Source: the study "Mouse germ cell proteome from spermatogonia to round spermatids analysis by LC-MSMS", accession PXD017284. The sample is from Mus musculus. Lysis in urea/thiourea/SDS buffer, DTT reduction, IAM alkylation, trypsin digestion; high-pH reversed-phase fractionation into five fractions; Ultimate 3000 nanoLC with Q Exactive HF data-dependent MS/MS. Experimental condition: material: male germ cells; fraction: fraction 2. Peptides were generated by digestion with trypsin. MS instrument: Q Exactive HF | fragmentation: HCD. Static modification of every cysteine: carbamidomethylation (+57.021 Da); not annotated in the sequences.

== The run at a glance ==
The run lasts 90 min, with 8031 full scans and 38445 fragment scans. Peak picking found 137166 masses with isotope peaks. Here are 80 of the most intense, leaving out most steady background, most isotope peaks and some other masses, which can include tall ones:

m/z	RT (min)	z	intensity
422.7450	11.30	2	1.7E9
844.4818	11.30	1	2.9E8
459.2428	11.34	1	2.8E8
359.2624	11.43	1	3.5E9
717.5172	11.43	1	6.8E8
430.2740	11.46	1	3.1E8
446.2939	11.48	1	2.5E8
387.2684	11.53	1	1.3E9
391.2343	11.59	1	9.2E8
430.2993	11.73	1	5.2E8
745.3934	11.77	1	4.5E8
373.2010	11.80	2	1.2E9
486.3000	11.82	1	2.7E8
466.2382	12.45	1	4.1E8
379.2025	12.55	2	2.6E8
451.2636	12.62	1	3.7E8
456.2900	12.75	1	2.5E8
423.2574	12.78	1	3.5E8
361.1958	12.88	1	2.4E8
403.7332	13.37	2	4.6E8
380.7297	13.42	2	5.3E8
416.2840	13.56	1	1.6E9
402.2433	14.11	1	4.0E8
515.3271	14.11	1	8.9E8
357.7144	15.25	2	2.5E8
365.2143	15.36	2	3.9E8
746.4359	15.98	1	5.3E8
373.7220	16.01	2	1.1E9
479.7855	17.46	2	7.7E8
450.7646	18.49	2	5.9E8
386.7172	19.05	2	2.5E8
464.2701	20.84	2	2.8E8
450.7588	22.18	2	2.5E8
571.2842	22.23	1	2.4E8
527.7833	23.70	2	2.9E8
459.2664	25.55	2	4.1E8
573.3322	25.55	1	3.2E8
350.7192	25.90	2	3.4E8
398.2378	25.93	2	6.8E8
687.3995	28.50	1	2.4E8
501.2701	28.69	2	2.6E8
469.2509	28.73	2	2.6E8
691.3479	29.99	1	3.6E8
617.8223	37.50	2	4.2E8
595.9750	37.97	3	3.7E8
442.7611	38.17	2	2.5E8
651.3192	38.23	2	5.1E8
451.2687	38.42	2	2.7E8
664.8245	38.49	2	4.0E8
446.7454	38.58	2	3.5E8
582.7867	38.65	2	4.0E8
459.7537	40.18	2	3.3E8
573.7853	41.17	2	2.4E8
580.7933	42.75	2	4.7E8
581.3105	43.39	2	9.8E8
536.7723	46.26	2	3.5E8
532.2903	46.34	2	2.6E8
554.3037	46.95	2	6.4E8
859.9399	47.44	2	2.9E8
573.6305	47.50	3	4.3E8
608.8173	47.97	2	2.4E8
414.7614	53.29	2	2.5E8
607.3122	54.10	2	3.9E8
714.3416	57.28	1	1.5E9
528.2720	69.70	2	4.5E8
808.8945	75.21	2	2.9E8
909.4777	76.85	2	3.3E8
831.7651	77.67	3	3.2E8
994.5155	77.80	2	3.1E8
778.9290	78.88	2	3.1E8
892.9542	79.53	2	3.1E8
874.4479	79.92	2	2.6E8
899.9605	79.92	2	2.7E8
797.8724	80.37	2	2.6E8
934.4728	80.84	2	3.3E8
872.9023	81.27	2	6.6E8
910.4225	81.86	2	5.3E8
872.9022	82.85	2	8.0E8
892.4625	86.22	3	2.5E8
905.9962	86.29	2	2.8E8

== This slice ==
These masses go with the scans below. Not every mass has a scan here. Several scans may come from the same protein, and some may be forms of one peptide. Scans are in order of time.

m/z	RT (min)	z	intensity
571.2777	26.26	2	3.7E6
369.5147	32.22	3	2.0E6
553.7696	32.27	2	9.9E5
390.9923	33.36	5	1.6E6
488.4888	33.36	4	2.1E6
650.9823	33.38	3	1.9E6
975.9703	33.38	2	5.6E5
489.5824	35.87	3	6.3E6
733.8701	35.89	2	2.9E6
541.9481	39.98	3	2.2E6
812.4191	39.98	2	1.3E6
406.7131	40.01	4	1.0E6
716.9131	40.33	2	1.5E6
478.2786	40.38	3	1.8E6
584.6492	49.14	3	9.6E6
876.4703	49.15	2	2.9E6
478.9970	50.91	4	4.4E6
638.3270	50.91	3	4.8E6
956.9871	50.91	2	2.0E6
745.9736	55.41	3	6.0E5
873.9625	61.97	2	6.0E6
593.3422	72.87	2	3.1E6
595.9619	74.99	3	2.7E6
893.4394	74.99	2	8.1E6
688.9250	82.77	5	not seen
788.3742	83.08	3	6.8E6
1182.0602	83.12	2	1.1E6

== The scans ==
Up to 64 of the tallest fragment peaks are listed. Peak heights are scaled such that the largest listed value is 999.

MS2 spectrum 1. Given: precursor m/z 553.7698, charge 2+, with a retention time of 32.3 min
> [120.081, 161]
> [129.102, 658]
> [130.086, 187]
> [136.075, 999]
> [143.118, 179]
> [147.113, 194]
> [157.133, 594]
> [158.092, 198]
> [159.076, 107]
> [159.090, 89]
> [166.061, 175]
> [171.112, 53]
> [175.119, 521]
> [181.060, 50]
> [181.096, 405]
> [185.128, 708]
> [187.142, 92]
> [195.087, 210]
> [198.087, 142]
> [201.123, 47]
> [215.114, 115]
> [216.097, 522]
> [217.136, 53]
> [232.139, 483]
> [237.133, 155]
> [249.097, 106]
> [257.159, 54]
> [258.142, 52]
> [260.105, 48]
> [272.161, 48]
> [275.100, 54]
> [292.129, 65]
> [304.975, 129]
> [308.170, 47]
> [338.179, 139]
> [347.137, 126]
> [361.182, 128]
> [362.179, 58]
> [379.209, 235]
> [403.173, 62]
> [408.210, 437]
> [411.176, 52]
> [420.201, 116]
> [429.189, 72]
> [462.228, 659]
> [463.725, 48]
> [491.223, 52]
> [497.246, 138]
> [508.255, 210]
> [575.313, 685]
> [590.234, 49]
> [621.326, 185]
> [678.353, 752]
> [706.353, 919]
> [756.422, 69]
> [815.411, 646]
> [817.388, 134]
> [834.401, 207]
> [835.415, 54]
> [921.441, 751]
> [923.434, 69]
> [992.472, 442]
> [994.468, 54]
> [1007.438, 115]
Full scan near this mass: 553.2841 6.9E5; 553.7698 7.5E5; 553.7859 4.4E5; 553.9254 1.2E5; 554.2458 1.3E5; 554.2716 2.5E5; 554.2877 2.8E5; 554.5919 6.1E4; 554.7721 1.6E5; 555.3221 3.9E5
Proposed peptide: YQHGLEFGR
Reliability: 99%
Ions assigned: 175.119 is y1, 232.139 is y2, 379.209 is y3, 508.255 is y4, 621.326 is y5, 678.353 is y6, 815.411 is y7, 408.210 is y7^2, 292.129 is b2, 429.189 is b3, 158.092 is y1-NH3, 215.114 is y2-NH3, 362.179 is y3-NH3, 491.223 is y4-NH3, 463.725 is y8-NH3^2, 275.100 is b2-NH3, 411.176 is b3-H2O, 308.170 is HGL internal, 120.081 is imm F, 136.075 is imm Y
Likely also present: IASQMITEGR/2 at m/z 553.28, with 185.128 is b2, 272.161 is b3, 361.182 is y3, 462.228 is y4, 575.313 is y5, 706.353 is y6, 921.441 is y8

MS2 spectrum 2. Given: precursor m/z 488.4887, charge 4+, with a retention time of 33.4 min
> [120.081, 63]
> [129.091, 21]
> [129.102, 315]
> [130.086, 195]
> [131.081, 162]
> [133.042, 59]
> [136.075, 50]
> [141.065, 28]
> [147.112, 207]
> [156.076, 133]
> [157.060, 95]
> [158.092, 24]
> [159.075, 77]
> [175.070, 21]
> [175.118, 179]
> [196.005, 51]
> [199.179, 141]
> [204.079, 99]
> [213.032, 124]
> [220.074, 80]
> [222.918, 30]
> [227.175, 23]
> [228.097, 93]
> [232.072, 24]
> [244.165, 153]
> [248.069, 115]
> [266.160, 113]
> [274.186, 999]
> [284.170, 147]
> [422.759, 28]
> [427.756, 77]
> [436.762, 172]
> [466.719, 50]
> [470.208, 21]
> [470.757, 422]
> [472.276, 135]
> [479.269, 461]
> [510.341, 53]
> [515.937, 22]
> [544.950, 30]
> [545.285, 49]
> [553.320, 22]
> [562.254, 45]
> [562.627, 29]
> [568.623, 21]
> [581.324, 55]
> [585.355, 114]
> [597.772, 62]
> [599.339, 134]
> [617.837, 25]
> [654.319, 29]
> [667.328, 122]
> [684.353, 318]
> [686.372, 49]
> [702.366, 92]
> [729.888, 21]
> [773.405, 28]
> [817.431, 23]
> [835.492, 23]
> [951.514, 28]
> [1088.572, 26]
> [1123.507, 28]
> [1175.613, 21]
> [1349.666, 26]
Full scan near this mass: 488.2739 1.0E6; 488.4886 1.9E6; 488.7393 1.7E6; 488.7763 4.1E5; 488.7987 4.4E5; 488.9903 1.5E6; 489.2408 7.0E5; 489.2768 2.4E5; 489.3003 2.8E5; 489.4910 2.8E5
Proposed peptide: SCASSSHENRPLDLLHK
Reliability: 99%
Ions assigned: 147.112 is y1, 284.170 is y2, 510.341 is y4, 835.492 is y7, 553.320 is y9^2, 617.837 is y10^2, 686.372 is y11^2, 729.888 is y12^2, 773.405 is y13^2, 515.937 is y13^3, 544.950 is y14^3, 568.623 is y15^3, 248.069 is b2, 129.102 is y1-H2O, 130.086 is y1-NH3, 266.160 is y2-H2O, 220.074 is a2, 133.042 is imm C(cam), 545.285 is y14^3 M+1

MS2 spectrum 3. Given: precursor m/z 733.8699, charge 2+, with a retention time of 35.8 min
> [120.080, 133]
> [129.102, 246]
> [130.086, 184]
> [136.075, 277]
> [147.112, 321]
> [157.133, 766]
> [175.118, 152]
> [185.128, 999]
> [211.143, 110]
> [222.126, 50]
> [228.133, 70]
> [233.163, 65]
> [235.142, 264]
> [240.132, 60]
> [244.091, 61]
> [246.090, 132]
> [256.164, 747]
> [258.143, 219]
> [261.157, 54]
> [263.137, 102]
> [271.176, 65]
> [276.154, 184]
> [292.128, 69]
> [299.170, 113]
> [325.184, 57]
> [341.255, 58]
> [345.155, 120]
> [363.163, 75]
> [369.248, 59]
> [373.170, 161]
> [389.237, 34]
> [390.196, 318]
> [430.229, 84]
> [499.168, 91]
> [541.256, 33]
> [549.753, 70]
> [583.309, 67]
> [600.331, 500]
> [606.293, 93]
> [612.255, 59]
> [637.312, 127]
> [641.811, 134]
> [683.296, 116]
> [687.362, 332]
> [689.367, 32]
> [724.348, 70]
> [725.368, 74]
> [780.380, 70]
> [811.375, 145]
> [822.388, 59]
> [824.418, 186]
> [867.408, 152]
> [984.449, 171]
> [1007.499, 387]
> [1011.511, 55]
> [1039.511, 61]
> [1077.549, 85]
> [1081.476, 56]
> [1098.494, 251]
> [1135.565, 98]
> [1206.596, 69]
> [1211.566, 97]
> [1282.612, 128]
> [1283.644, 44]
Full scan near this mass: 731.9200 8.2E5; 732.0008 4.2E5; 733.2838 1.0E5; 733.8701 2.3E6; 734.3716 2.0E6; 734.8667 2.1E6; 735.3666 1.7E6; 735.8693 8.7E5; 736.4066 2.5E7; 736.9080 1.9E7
Proposed peptide: ALALNCHSPINEK
Reliability: 99%
Ions assigned: 147.112 is y1, 276.154 is y2, 390.196 is y3, 600.331 is y5, 687.362 is y6, 824.418 is y7, 984.449 is y8, 1098.494 is y9, 549.753 is y9^2, 1211.566 is y10, 606.293 is y10^2, 1282.612 is y11, 641.811 is y11^2, 185.128 is b2, 256.164 is b3, 369.248 is b4, 780.380 is b7, 867.408 is b8, 1077.549 is b10, 129.102 is y1-H2O, 130.086 is y1-NH3, 258.143 is y2-H2O, 373.170 is y3-NH3, 583.309 is y5-NH3, 1081.476 is y9-NH3, 157.133 is a2, 341.255 is a4, 211.143 is PI internal, 228.133 is LN internal, 244.091 is NE internal, 299.170 is ALN internal, 325.184 is PIN internal, 499.168 is NCHS internal

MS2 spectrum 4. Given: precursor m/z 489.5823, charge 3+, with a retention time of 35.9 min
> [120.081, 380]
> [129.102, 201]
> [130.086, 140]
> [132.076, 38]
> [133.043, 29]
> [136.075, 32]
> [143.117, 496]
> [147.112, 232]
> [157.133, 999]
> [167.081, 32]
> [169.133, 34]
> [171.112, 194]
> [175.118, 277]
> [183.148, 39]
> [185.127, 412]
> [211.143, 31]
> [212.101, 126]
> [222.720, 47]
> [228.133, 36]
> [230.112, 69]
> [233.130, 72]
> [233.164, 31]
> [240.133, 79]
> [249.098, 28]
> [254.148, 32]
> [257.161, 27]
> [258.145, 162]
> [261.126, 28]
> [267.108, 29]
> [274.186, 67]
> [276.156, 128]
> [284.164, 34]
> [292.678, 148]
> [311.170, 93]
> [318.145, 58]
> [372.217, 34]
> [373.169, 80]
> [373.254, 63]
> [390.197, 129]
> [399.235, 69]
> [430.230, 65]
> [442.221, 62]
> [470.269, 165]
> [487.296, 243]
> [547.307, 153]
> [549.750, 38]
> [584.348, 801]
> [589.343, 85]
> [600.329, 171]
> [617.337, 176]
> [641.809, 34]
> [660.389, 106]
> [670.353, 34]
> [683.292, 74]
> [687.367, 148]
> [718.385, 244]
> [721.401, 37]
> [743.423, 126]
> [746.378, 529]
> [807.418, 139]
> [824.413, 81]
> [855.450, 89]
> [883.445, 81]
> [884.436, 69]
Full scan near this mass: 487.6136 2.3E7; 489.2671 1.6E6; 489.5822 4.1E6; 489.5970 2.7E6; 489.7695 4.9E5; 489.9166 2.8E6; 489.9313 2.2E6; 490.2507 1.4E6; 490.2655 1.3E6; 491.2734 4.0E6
Same neutral mass as scan 3, at another charge and at about the same time. Shared peaks include that scan's y1, y2, y3, y5, y6, y7, y9^2 and y11^2.
Proposed peptide: ALALNCHSPINEK
Reliability: 99%
Ions assigned: 147.112 is y1, 276.156 is y2, 390.197 is y3, 600.329 is y5, 687.367 is y6, 824.413 is y7, 549.750 is y9^2, 641.809 is y11^2, 185.127 is b2, 129.102 is y1-H2O, 130.086 is y1-NH3, 258.145 is y2-H2O, 373.169 is y3-NH3, 157.133 is a2, 133.043 is imm C(cam)
Likely also present: RLEAFEHPNVVR/3 at m/z 489.60, with 175.118 is y1, 274.186 is y2, 373.254 is y3, 399.235 is b3, 470.269 is b4, 487.296 is y4, 584.348 is y5, 617.337 is b5, 721.401 is y6, 746.378 is b6

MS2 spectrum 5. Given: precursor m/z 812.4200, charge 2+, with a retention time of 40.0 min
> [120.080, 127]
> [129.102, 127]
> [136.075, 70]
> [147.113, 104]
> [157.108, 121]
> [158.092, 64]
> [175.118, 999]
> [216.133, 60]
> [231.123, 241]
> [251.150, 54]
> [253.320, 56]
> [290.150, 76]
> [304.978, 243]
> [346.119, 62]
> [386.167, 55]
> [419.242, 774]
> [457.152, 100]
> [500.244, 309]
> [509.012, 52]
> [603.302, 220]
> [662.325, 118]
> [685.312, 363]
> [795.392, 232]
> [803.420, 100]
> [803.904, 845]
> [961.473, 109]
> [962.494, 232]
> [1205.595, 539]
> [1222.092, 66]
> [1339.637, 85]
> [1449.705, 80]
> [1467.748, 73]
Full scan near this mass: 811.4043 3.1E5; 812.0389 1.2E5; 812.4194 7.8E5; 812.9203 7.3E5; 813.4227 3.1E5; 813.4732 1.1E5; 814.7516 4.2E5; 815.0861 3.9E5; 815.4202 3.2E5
Proposed peptide: RQQHLGLEQDMLR
Reliability: 90%
Ions assigned: 175.118 is y1, 419.242 is y3, 662.325 is y5, 961.473 is y8, 1205.595 is b10, 603.302 is b10^2, 157.108 is y1-H2O, 158.092 is y1-NH3, 803.420 is prec-H2O^2, 803.904 is prec-NH3^2, 251.150 is HL internal

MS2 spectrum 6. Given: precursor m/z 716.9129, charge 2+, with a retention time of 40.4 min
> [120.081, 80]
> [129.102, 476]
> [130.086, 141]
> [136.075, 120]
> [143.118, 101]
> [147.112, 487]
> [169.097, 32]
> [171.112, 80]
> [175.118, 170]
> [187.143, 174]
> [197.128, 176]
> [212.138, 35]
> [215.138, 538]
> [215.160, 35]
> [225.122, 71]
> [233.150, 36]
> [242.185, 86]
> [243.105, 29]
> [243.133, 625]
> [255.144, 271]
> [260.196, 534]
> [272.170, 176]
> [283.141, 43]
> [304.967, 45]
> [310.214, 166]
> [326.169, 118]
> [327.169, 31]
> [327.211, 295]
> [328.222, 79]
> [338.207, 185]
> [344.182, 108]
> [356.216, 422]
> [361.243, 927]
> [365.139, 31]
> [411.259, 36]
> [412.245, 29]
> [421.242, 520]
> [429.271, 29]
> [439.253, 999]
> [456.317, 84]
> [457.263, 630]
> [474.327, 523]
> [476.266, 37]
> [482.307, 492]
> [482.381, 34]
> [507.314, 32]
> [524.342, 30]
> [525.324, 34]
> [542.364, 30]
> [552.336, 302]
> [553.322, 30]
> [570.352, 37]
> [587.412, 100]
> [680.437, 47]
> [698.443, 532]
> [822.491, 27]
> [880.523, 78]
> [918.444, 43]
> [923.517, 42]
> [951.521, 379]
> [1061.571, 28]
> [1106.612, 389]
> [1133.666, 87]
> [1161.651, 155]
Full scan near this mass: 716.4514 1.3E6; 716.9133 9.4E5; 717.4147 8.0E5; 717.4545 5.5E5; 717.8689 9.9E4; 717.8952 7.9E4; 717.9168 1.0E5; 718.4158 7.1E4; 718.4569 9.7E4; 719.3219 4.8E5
Proposed peptide: AVRPEAVVEPIPR
Reliability: 99%
Ions assigned: 175.118 is y1, 272.170 is y2, 482.307 is y4, 880.523 is y8, 1106.612 is y10, 171.112 is b2, 327.211 is b3, 822.491 is b8, 951.521 is b9, 476.266 is b9^2, 1161.651 is b11, 255.144 is y2-NH3, 143.118 is a2, 1133.666 is a11, 326.169 is VEP internal, 439.253 is VEPI internal

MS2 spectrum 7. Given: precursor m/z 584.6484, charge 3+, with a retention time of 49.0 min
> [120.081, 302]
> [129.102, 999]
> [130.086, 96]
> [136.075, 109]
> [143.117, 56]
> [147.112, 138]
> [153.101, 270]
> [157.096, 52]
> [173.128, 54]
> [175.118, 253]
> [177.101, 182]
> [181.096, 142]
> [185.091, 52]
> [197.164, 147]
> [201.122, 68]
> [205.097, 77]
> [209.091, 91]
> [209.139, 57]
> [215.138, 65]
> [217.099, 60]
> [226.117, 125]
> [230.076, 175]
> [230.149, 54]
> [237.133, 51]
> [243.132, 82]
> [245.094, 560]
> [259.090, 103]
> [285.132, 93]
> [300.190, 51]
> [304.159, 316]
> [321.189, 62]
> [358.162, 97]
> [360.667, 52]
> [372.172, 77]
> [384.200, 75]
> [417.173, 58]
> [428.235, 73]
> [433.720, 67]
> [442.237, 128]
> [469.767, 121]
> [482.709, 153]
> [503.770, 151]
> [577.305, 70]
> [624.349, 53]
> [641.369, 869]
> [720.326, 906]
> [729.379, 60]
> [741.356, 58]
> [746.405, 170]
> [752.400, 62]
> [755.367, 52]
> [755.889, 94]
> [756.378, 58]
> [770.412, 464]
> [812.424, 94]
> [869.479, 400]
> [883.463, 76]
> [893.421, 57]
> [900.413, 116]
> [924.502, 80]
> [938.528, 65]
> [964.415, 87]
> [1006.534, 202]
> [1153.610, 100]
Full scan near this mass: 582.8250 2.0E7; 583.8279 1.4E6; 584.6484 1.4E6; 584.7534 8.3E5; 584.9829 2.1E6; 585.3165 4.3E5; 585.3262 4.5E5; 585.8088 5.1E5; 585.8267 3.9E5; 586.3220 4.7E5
Proposed peptide: KIEEVFHVEPQLQR
Reliability: 99%
Ions assigned: 175.118 is y1, 641.369 is y5, 321.189 is y5^2, 770.412 is y6, 869.479 is y7, 1006.534 is y8, 503.770 is y8^2, 1153.610 is y9, 577.305 is y9^2, 755.889 is y12^2, 812.424 is y13^2, 746.405 is b6, 883.463 is b7, 442.237 is b7^2, 624.349 is y5-NH3, 752.400 is y6-H2O, 729.379 is b6-NH3, 433.720 is b7-NH3^2, 358.162 is EEV internal, 372.172 is IEE internal, 384.200 is VFH internal, 120.081 is imm F

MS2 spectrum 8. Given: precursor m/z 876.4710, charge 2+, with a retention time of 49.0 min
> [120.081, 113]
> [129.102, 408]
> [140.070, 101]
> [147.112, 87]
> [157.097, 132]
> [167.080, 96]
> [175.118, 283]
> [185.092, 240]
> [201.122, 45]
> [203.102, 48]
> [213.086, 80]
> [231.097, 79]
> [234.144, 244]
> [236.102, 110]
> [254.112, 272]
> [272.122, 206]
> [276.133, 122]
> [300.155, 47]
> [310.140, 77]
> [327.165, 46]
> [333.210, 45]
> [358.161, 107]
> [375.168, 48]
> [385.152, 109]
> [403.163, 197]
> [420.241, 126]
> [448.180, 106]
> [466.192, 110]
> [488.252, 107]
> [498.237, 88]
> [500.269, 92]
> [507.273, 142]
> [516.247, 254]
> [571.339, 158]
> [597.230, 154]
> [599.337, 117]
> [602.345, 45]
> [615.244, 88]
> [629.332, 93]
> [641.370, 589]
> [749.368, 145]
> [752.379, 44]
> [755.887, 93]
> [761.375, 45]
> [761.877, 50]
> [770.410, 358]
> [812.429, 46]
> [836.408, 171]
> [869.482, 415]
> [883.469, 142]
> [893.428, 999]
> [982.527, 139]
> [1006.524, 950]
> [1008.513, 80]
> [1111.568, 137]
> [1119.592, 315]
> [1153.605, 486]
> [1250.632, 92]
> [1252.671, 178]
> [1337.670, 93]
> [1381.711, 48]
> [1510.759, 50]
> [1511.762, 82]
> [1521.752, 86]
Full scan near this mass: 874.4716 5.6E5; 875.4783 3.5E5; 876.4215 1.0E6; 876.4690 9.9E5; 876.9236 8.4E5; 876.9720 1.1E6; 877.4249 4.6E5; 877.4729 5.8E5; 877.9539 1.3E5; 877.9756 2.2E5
The same neutral mass as scan 7, in a different charge state and at about the same time. The peaks in common include scan 7's y1, y5, y6, y7, y8, y9, y12^2 and y13^2.
Proposed peptide: KIEEVFHVEPQLQR
Reliability: 99%
Ions assigned: 175.118 is y1, 641.370 is y5, 770.410 is y6, 869.482 is y7, 1006.524 is y8, 1153.605 is y9, 1252.671 is y10, 1381.711 is y11, 1510.759 is y12, 755.887 is y12^2, 812.429 is y13^2, 500.269 is b4, 599.337 is b5, 883.469 is b7, 982.527 is b8, 1111.568 is b9, 571.339 is a5, 358.161 is EEV internal, 120.081 is imm F, 1511.762 is y12 M+1
Likely also present: ETPSSMLLGSNQSSVSK/2 at m/z 876.42, with 147.112 is y1, 231.097 is b2, 234.144 is y2, 333.210 is y3, 420.241 is y4, 507.273 is y5, 836.408 is y8, 893.428 is y9, 1119.592 is y11, 1250.632 is y12, 1337.670 is y13, 1521.752 is y15

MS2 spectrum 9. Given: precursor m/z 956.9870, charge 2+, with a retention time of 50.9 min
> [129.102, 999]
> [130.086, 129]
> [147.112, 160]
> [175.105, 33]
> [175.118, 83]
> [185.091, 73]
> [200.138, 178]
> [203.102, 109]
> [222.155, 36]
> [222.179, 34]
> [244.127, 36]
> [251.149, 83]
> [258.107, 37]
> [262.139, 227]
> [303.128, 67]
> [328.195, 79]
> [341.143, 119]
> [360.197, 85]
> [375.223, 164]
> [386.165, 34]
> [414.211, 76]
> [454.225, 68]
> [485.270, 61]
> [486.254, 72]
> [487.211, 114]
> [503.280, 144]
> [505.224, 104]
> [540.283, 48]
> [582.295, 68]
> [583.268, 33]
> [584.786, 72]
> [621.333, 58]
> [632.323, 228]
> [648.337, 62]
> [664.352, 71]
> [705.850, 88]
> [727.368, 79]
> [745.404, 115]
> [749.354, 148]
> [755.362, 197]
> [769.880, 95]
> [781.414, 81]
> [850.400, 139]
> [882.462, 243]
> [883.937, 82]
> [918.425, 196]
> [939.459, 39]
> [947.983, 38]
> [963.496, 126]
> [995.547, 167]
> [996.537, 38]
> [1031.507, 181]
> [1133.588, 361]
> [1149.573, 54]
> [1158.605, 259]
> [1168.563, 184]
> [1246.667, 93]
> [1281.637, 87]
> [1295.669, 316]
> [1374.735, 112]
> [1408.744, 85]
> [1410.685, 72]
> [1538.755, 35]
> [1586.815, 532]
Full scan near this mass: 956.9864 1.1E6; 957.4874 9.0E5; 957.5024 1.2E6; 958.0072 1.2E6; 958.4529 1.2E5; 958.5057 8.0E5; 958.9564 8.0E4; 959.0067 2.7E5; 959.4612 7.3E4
Proposed peptide: TTSNTLHYIHIEQLDK
Reliability: 99%
Ions assigned: 147.112 is y1, 262.139 is y2, 375.223 is y3, 503.280 is y4, 632.323 is y5, 745.404 is y6, 882.462 is y7, 995.547 is y8, 1158.605 is y9, 1295.669 is y10, 648.337 is y10^2, 1408.744 is y11, 203.102 is b2, 505.224 is b5, 755.362 is b7, 918.425 is b8, 1031.507 is b9, 1168.563 is b10, 584.786 is b10^2, 1281.637 is b11, 1410.685 is b12, 705.850 is b12^2, 1538.755 is b13, 769.880 is b13^2, 883.937 is b15^2, 129.102 is y1-H2O, 130.086 is y1-NH3, 244.127 is y2-H2O, 485.270 is y4-H2O, 486.254 is y4-NH3, 185.091 is b2-H2O, 386.165 is b4-H2O, 487.211 is b5-H2O, 175.105 is a2, 727.368 is a7, 947.983 is prec-H2O^2, 251.149 is LH internal, 258.107 is EQ internal, 303.128 is TSN internal, 414.211 is LHY internal
Likely also present: AGAKPDQIGIITPYEGQR/2 at m/z 957.50, with 175.118 is y1, 328.195 is b4, 360.197 is y3, 749.354 is y6, 781.414 is b8, 850.400 is y7, 1133.588 is y10, 1246.667 is y11, 1374.735 is y12, 1586.815 is y14

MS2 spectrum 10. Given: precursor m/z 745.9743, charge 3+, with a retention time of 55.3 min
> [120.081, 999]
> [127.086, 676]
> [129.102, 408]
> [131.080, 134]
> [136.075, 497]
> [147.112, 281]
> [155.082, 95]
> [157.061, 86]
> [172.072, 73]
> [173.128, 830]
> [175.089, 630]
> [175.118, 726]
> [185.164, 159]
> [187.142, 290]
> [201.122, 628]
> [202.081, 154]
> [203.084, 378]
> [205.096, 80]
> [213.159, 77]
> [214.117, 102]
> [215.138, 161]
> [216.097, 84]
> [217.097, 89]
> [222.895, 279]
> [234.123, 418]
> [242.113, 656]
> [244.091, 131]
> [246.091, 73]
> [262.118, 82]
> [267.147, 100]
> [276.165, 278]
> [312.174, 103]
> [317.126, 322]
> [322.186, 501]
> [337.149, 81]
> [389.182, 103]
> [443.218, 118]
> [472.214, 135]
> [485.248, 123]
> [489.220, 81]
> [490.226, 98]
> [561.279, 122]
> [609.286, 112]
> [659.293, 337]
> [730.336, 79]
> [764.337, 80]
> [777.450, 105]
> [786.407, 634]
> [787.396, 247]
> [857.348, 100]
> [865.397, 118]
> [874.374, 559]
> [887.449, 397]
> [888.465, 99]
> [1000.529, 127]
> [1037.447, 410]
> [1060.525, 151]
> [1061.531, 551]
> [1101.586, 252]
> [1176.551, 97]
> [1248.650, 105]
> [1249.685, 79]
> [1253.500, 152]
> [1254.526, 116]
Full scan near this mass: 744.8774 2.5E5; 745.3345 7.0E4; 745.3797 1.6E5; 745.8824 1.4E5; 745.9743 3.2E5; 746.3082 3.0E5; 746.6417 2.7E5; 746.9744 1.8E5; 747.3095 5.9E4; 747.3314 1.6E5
Proposed peptide: AMNFFGNSNSEYSQSEMHR
Reliability: 99%
Ions assigned: 175.118 is y1, 312.174 is y2, 443.218 is y3, 659.293 is y5, 874.374 is y7, 1037.447 is y8, 1253.500 is y10, 203.084 is b2, 317.126 is b3, 857.348 is y7-NH3, 175.089 is a2, 120.081 is imm F, 136.075 is imm Y

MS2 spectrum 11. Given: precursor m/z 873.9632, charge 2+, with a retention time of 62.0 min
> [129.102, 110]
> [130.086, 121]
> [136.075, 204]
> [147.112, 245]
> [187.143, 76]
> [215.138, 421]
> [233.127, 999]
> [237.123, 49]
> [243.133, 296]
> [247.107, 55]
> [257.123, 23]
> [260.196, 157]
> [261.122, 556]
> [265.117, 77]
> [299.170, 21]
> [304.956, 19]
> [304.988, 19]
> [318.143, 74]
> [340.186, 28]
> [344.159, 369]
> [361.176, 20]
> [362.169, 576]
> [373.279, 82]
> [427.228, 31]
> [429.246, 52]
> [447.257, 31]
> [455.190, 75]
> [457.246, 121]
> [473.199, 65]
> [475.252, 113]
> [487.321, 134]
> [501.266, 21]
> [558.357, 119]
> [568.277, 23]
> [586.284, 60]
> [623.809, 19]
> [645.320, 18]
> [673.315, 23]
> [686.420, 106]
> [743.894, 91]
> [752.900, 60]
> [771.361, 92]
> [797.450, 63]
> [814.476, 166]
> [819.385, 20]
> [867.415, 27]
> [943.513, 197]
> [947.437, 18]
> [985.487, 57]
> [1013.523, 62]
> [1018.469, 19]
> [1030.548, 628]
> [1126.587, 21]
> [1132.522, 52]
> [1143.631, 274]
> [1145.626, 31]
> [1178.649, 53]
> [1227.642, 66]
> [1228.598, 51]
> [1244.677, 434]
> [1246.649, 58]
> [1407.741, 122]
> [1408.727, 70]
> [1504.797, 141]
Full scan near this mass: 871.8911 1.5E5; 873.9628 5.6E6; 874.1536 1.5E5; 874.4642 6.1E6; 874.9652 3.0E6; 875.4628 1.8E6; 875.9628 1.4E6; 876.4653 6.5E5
Proposed peptide: LEPYTLSEQQANLIK
Reliability: 99%
Ions assigned: 147.112 is y1, 260.196 is y2, 373.279 is y3, 487.321 is y4, 558.357 is y5, 686.420 is y6, 814.476 is y7, 943.513 is y8, 1030.548 is y9, 1143.631 is y10, 1244.677 is y11, 1407.741 is y12, 1504.797 is y13, 752.900 is y13^2, 243.133 is b2, 340.186 is b3, 129.102 is y1-H2O, 130.086 is y1-NH3, 797.450 is y7-NH3, 1013.523 is y9-NH3, 1227.642 is y11-NH3, 743.894 is y13-H2O^2, 586.284 is b5-H2O, 215.138 is a2, 233.127 is PY-CO internal, 237.123 is YT-CO internal, 247.107 is YT-H2O internal, 257.123 is QQ internal, 261.122 is PY internal, 265.117 is YT internal, 299.170 is ANL internal, 344.159 is PYT-H2O internal, 362.169 is PYT internal, 427.228 is QANL internal, 473.199 is SEQQ internal, 475.252 is PYTL internal, 136.075 is imm Y

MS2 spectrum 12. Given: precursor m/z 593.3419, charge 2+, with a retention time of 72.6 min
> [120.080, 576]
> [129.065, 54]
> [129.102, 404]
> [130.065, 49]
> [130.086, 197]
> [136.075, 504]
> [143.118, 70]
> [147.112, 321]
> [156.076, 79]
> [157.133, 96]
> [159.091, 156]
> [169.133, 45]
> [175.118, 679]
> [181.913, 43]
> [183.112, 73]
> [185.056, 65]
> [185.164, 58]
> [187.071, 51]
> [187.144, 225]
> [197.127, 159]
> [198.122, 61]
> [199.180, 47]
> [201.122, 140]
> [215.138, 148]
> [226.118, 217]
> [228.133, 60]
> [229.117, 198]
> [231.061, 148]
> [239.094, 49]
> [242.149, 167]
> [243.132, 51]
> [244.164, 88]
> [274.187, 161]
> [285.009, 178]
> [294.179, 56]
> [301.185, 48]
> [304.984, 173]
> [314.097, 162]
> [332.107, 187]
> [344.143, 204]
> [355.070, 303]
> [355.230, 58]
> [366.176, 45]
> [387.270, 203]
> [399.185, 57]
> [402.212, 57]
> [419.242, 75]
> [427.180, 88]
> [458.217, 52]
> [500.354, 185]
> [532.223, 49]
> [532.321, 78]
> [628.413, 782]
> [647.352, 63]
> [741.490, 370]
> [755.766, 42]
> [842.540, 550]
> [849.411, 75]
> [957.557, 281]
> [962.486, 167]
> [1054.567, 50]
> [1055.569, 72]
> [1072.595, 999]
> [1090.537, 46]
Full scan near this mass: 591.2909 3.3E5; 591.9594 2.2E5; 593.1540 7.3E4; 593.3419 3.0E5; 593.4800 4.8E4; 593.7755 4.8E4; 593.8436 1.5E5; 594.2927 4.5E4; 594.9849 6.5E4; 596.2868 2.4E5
Proposed peptide: LN(deam)DTIQLLVR
Reliability: 99%
Ions assigned: 175.118 is y1, 274.187 is y2, 387.270 is y3, 500.354 is y4, 628.413 is y5, 741.490 is y6, 842.540 is y7, 1072.595 is y9, 229.117 is b2, 344.143 is b3, 1055.569 is y9-NH3, 427.180 is b4-H2O, 201.122 is a2, 187.144 is TI-CO internal, 197.127 is TI-H2O internal, 215.138 is TI internal, 231.061 is N(deam)D internal, 242.149 is IQ internal, 314.097 is N(deam)DT-H2O internal, 332.107 is N(deam)DT internal, 355.230 is IQL internal

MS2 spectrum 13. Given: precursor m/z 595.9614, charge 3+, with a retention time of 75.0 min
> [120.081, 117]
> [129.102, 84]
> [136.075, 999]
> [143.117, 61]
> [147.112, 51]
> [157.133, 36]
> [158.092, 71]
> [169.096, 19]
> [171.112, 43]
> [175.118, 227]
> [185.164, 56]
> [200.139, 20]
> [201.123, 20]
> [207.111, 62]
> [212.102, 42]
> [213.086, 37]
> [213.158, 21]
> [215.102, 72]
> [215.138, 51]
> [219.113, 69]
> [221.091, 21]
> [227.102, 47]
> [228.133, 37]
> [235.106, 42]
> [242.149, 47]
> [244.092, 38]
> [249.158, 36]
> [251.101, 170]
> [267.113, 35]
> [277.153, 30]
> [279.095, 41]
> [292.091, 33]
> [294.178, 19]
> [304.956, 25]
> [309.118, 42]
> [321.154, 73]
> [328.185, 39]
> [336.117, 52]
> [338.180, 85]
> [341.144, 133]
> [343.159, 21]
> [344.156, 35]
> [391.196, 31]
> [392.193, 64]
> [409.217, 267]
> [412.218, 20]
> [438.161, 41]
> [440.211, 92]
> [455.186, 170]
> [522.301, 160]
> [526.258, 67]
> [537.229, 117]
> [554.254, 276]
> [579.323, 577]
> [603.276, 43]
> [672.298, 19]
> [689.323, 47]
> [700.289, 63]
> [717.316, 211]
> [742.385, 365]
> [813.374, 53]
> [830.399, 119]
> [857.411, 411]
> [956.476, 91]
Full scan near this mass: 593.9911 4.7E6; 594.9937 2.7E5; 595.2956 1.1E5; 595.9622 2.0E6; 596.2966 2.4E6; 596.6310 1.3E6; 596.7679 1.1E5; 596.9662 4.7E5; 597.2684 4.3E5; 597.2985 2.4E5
Proposed peptide: NPDQVYLVDYGLAYR
Reliability: 99%
Ions assigned: 175.118 is y1, 338.180 is y2, 409.217 is y3, 522.301 is y4, 579.323 is y5, 742.385 is y6, 857.411 is y7, 956.476 is y8, 212.102 is b2, 455.186 is b4, 554.254 is b5, 717.316 is b6, 830.399 is b7, 158.092 is y1-NH3, 321.154 is y2-NH3, 392.193 is y3-NH3, 309.118 is b3-H2O, 438.161 is b4-NH3, 537.229 is b5-NH3, 700.289 is b6-NH3, 813.374 is b7-NH3, 526.258 is a5, 689.323 is a6, 143.117 is GL-CO internal, 171.112 is GL internal, 185.164 is LV-CO internal, 200.139 is QV-CO internal, 207.111 is AY-CO internal, 213.086 is PD internal, 213.158 is LV internal, 215.102 is VD internal, 221.091 is YG internal, 228.133 is QV internal, 235.106 is AY internal, 242.149 is GLA internal, 244.092 is DQ internal, 249.158 is YL-CO internal, 251.101 is DY-CO internal, 277.153 is YL internal, 279.095 is DY internal, 328.185 is LVD internal, 336.117 is DYG internal, 341.144 is PDQ internal, 343.159 is DQV internal, 391.196 is QVY internal, 440.211 is PDQV internal, 603.276 is PDQVY internal, 136.075 is imm Y

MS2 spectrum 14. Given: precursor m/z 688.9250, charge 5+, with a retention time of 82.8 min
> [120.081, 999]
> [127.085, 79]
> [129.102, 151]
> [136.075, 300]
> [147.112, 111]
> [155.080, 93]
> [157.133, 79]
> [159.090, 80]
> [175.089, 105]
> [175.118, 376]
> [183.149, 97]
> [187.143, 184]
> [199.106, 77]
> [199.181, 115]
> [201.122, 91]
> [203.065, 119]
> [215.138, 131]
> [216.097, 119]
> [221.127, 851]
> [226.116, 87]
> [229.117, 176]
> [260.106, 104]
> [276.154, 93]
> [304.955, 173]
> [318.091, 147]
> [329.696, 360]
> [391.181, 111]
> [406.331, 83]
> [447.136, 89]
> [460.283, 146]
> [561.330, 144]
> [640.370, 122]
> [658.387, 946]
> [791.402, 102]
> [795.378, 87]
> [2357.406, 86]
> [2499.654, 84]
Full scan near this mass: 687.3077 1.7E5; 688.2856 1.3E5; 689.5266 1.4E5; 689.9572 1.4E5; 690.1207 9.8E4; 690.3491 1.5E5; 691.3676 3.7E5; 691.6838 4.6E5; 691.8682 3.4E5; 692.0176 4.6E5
Proposed peptide: SDDELLDDFFHDQSTATSQAGTLSSIPTALTR picked at isotope +1
Reliability: 60%
Alternatives: other - 40%
Ions assigned: 175.118 is y1, 460.283 is y4, 561.330 is y5, 658.387 is y6, 329.696 is y6^2, 203.065 is b2, 318.091 is b3, 447.136 is b4, 640.370 is y6-H2O, 187.143 is TL-CO internal, 199.106 is PT internal, 201.122 is LS internal, 215.138 is TL internal, 216.097 is QS internal, 229.117 is LD internal, 120.081 is imm F

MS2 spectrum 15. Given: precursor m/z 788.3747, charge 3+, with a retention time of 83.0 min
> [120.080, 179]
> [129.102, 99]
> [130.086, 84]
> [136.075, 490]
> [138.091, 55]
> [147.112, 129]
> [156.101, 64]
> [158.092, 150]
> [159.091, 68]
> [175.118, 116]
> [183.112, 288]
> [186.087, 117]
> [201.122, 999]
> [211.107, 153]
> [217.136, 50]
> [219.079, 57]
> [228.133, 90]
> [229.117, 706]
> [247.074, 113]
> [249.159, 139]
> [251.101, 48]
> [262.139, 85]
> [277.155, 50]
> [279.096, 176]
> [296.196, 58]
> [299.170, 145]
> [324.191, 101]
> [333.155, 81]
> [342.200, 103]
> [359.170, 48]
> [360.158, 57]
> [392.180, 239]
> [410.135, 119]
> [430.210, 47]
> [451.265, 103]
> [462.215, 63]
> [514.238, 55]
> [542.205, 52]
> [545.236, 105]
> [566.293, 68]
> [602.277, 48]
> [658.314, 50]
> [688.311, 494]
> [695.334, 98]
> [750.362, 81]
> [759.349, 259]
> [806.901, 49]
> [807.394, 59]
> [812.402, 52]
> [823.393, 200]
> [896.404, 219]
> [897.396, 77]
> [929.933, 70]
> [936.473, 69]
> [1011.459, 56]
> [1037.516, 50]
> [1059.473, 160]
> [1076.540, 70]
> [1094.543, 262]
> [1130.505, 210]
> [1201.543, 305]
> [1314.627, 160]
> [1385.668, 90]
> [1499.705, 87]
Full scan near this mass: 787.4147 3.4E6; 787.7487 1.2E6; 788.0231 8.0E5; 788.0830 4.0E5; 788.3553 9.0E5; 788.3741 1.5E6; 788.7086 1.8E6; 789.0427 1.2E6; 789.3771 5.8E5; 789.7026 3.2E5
Proposed peptide: EVIYDMLNALAAYHAPEEADK
Reliability: 99%
Ions assigned: 147.112 is y1, 262.139 is y2, 462.215 is y4, 688.311 is y6, 759.349 is y7, 896.404 is y8, 1059.473 is y9, 1130.505 is y10, 1201.543 is y11, 1314.627 is y12, 1385.668 is y13, 1499.705 is y14, 750.362 is y14^2, 806.901 is y15^2, 929.933 is y17^2, 1011.459 is y18^2, 229.117 is b2, 342.200 is b3, 129.102 is y1-H2O, 130.086 is y1-NH3, 211.107 is b2-H2O, 324.191 is b3-H2O, 602.277 is b5-H2O, 201.122 is a2, 158.092 is NA-CO internal, 186.087 is NA internal, 219.079 is DM-CO internal, 228.133 is LN internal, 247.074 is DM internal, 249.159 is IY-CO internal, 251.101 is YD-CO internal, 277.155 is IY internal, 279.096 is YD internal, 299.170 is LNA internal, 360.158 is DML internal, 392.180 is IYD internal, 410.135 is YDM internal, 430.210 is MLNA internal, 542.205 is PEEAD internal, 136.075 is imm Y

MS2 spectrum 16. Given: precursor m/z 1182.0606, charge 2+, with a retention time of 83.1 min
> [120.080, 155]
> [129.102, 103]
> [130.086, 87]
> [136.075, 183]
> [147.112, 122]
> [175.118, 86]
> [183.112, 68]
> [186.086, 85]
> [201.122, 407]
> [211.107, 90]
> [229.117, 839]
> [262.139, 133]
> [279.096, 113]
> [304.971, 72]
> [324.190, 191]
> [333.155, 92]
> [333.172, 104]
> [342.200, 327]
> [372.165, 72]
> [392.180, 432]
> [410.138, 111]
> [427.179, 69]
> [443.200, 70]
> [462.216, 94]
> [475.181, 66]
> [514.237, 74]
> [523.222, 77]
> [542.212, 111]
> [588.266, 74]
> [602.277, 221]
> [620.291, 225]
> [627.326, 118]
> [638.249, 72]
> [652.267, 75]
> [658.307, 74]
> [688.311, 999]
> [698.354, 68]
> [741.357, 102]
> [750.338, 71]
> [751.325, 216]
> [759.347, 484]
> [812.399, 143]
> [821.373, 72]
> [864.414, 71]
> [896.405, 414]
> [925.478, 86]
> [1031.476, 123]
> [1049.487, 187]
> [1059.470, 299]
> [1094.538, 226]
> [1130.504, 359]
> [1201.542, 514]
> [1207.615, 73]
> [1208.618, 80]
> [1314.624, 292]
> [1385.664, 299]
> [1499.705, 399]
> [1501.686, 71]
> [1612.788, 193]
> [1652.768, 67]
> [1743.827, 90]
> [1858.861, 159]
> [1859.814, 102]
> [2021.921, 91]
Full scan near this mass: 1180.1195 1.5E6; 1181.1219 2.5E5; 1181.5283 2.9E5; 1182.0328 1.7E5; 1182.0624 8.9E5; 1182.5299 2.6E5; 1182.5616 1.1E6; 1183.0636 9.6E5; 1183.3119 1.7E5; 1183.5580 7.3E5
The same neutral mass as scan 15, at another charge and at about the same time. Shared peaks include that scan's y7, y8, y9, y10, y11, y12, y13 and y14.
Proposed peptide: EVIYDMLNALAAYHAPEEADK
Reliability: 99%
Ions assigned: 147.112 is y1, 262.139 is y2, 333.172 is y3, 462.216 is y4, 688.311 is y6, 759.347 is y7, 896.405 is y8, 1059.470 is y9, 1130.504 is y10, 1201.542 is y11, 1314.624 is y12, 1385.664 is y13, 1499.705 is y14, 1612.788 is y15, 1743.827 is y16, 1858.861 is y17, 2021.921 is y18, 229.117 is b2, 342.200 is b3, 620.291 is b5, 751.325 is b6, 864.414 is b7, 1049.487 is b9, 129.102 is y1-H2O, 130.086 is y1-NH3, 741.357 is y14-H2O^2, 211.107 is b2-H2O, 324.190 is b3-H2O, 602.277 is b5-H2O, 1031.476 is b9-H2O, 201.122 is a2, 186.086 is NA internal, 279.096 is YD internal, 372.165 is AYH internal, 392.180 is IYD internal, 410.138 is YDM internal, 427.179 is APEE internal, 443.200 is AAYH internal, 523.222 is IYDM internal, 136.075 is imm Y

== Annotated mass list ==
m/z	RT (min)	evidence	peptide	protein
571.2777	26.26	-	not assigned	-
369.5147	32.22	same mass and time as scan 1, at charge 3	YQHGLEFGR	Naa25
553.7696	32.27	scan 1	YQHGLEFGR	Naa25
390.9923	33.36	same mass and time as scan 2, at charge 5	SCASSSHENRPLDLLHK	Huwe1
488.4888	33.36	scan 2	SCASSSHENRPLDLLHK	Huwe1
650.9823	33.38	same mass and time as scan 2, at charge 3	SCASSSHENRPLDLLHK	Huwe1
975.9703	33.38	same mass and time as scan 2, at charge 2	SCASSSHENRPLDLLHK	Huwe1
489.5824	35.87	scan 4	ALALNCHSPINEK	Uhrf1
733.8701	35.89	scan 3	ALALNCHSPINEK	Uhrf1
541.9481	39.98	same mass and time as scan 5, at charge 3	RQQHLGLEQDMLR	Vrk1
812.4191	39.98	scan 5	RQQHLGLEQDMLR	Vrk1
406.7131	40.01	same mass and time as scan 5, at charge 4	RQQHLGLEQDMLR	Vrk1
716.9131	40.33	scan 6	AVRPEAVVEPIPR	Pasd1
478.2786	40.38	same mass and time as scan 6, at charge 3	AVRPEAVVEPIPR	Pasd1
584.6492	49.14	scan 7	KIEEVFHVEPQLQR	Uhrf1
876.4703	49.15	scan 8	KIEEVFHVEPQLQR	Uhrf1
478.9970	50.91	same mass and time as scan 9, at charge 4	TTSNTLHYIHIEQLDK	Huwe1
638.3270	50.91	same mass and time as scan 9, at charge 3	TTSNTLHYIHIEQLDK	Huwe1
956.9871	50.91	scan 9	TTSNTLHYIHIEQLDK	Huwe1
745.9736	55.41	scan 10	AMNFFGNSNSEYSQSEMHR	Pasd1
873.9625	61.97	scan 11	LEPYTLSEQQANLIK	Uhrf1
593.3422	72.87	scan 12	LN(deam)DTIQLLVR	Uhrf1
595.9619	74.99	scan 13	NPDQVYLVDYGLAYR	Vrk1
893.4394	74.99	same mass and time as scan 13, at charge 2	NPDQVYLVDYGLAYR	Vrk1
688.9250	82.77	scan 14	SDDELLDDFFHDQSTATSQAGTLSSIPTALTR picked at isotope +1 (uncertain)	Huwe1, if the peptide is right
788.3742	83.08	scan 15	EVIYDMLNALAAYHAPEEADK	Huwe1
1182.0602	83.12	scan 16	EVIYDMLNALAAYHAPEEADK	Huwe1

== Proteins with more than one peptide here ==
- Scans 2, 9, 15 and 16: 3 peptides of E3 ubiquitin-protein ligase HUWE1 (Huwe1, Q7TMY8). These scans cover residues 216-231, 1944-1964 and 3258-3274 of its 4377 residues. Scan 14 may belong here too.
- Scans 3, 4, 7, 8, 11 and 12: 4 peptides of E3 ubiquitin-protein ligase UHRF1 (Uhrf1, Q8VDF2). These scans cover residues 31-44, 65-74, 512-524 and 665-679 of its 782 residues.
- Scans 5 and 13: 2 peptides of Serine/threonine-protein kinase VRK1 (Vrk1, Q80X41). These scans cover residues 189-203 and 414-426 of its 440 residues.
- Scans 6 and 10: 2 peptides of PAS domain containing repressor 1 (Pasd1, J9JI72). These scans cover residues 480-492 and 595-613 of its 758 residues.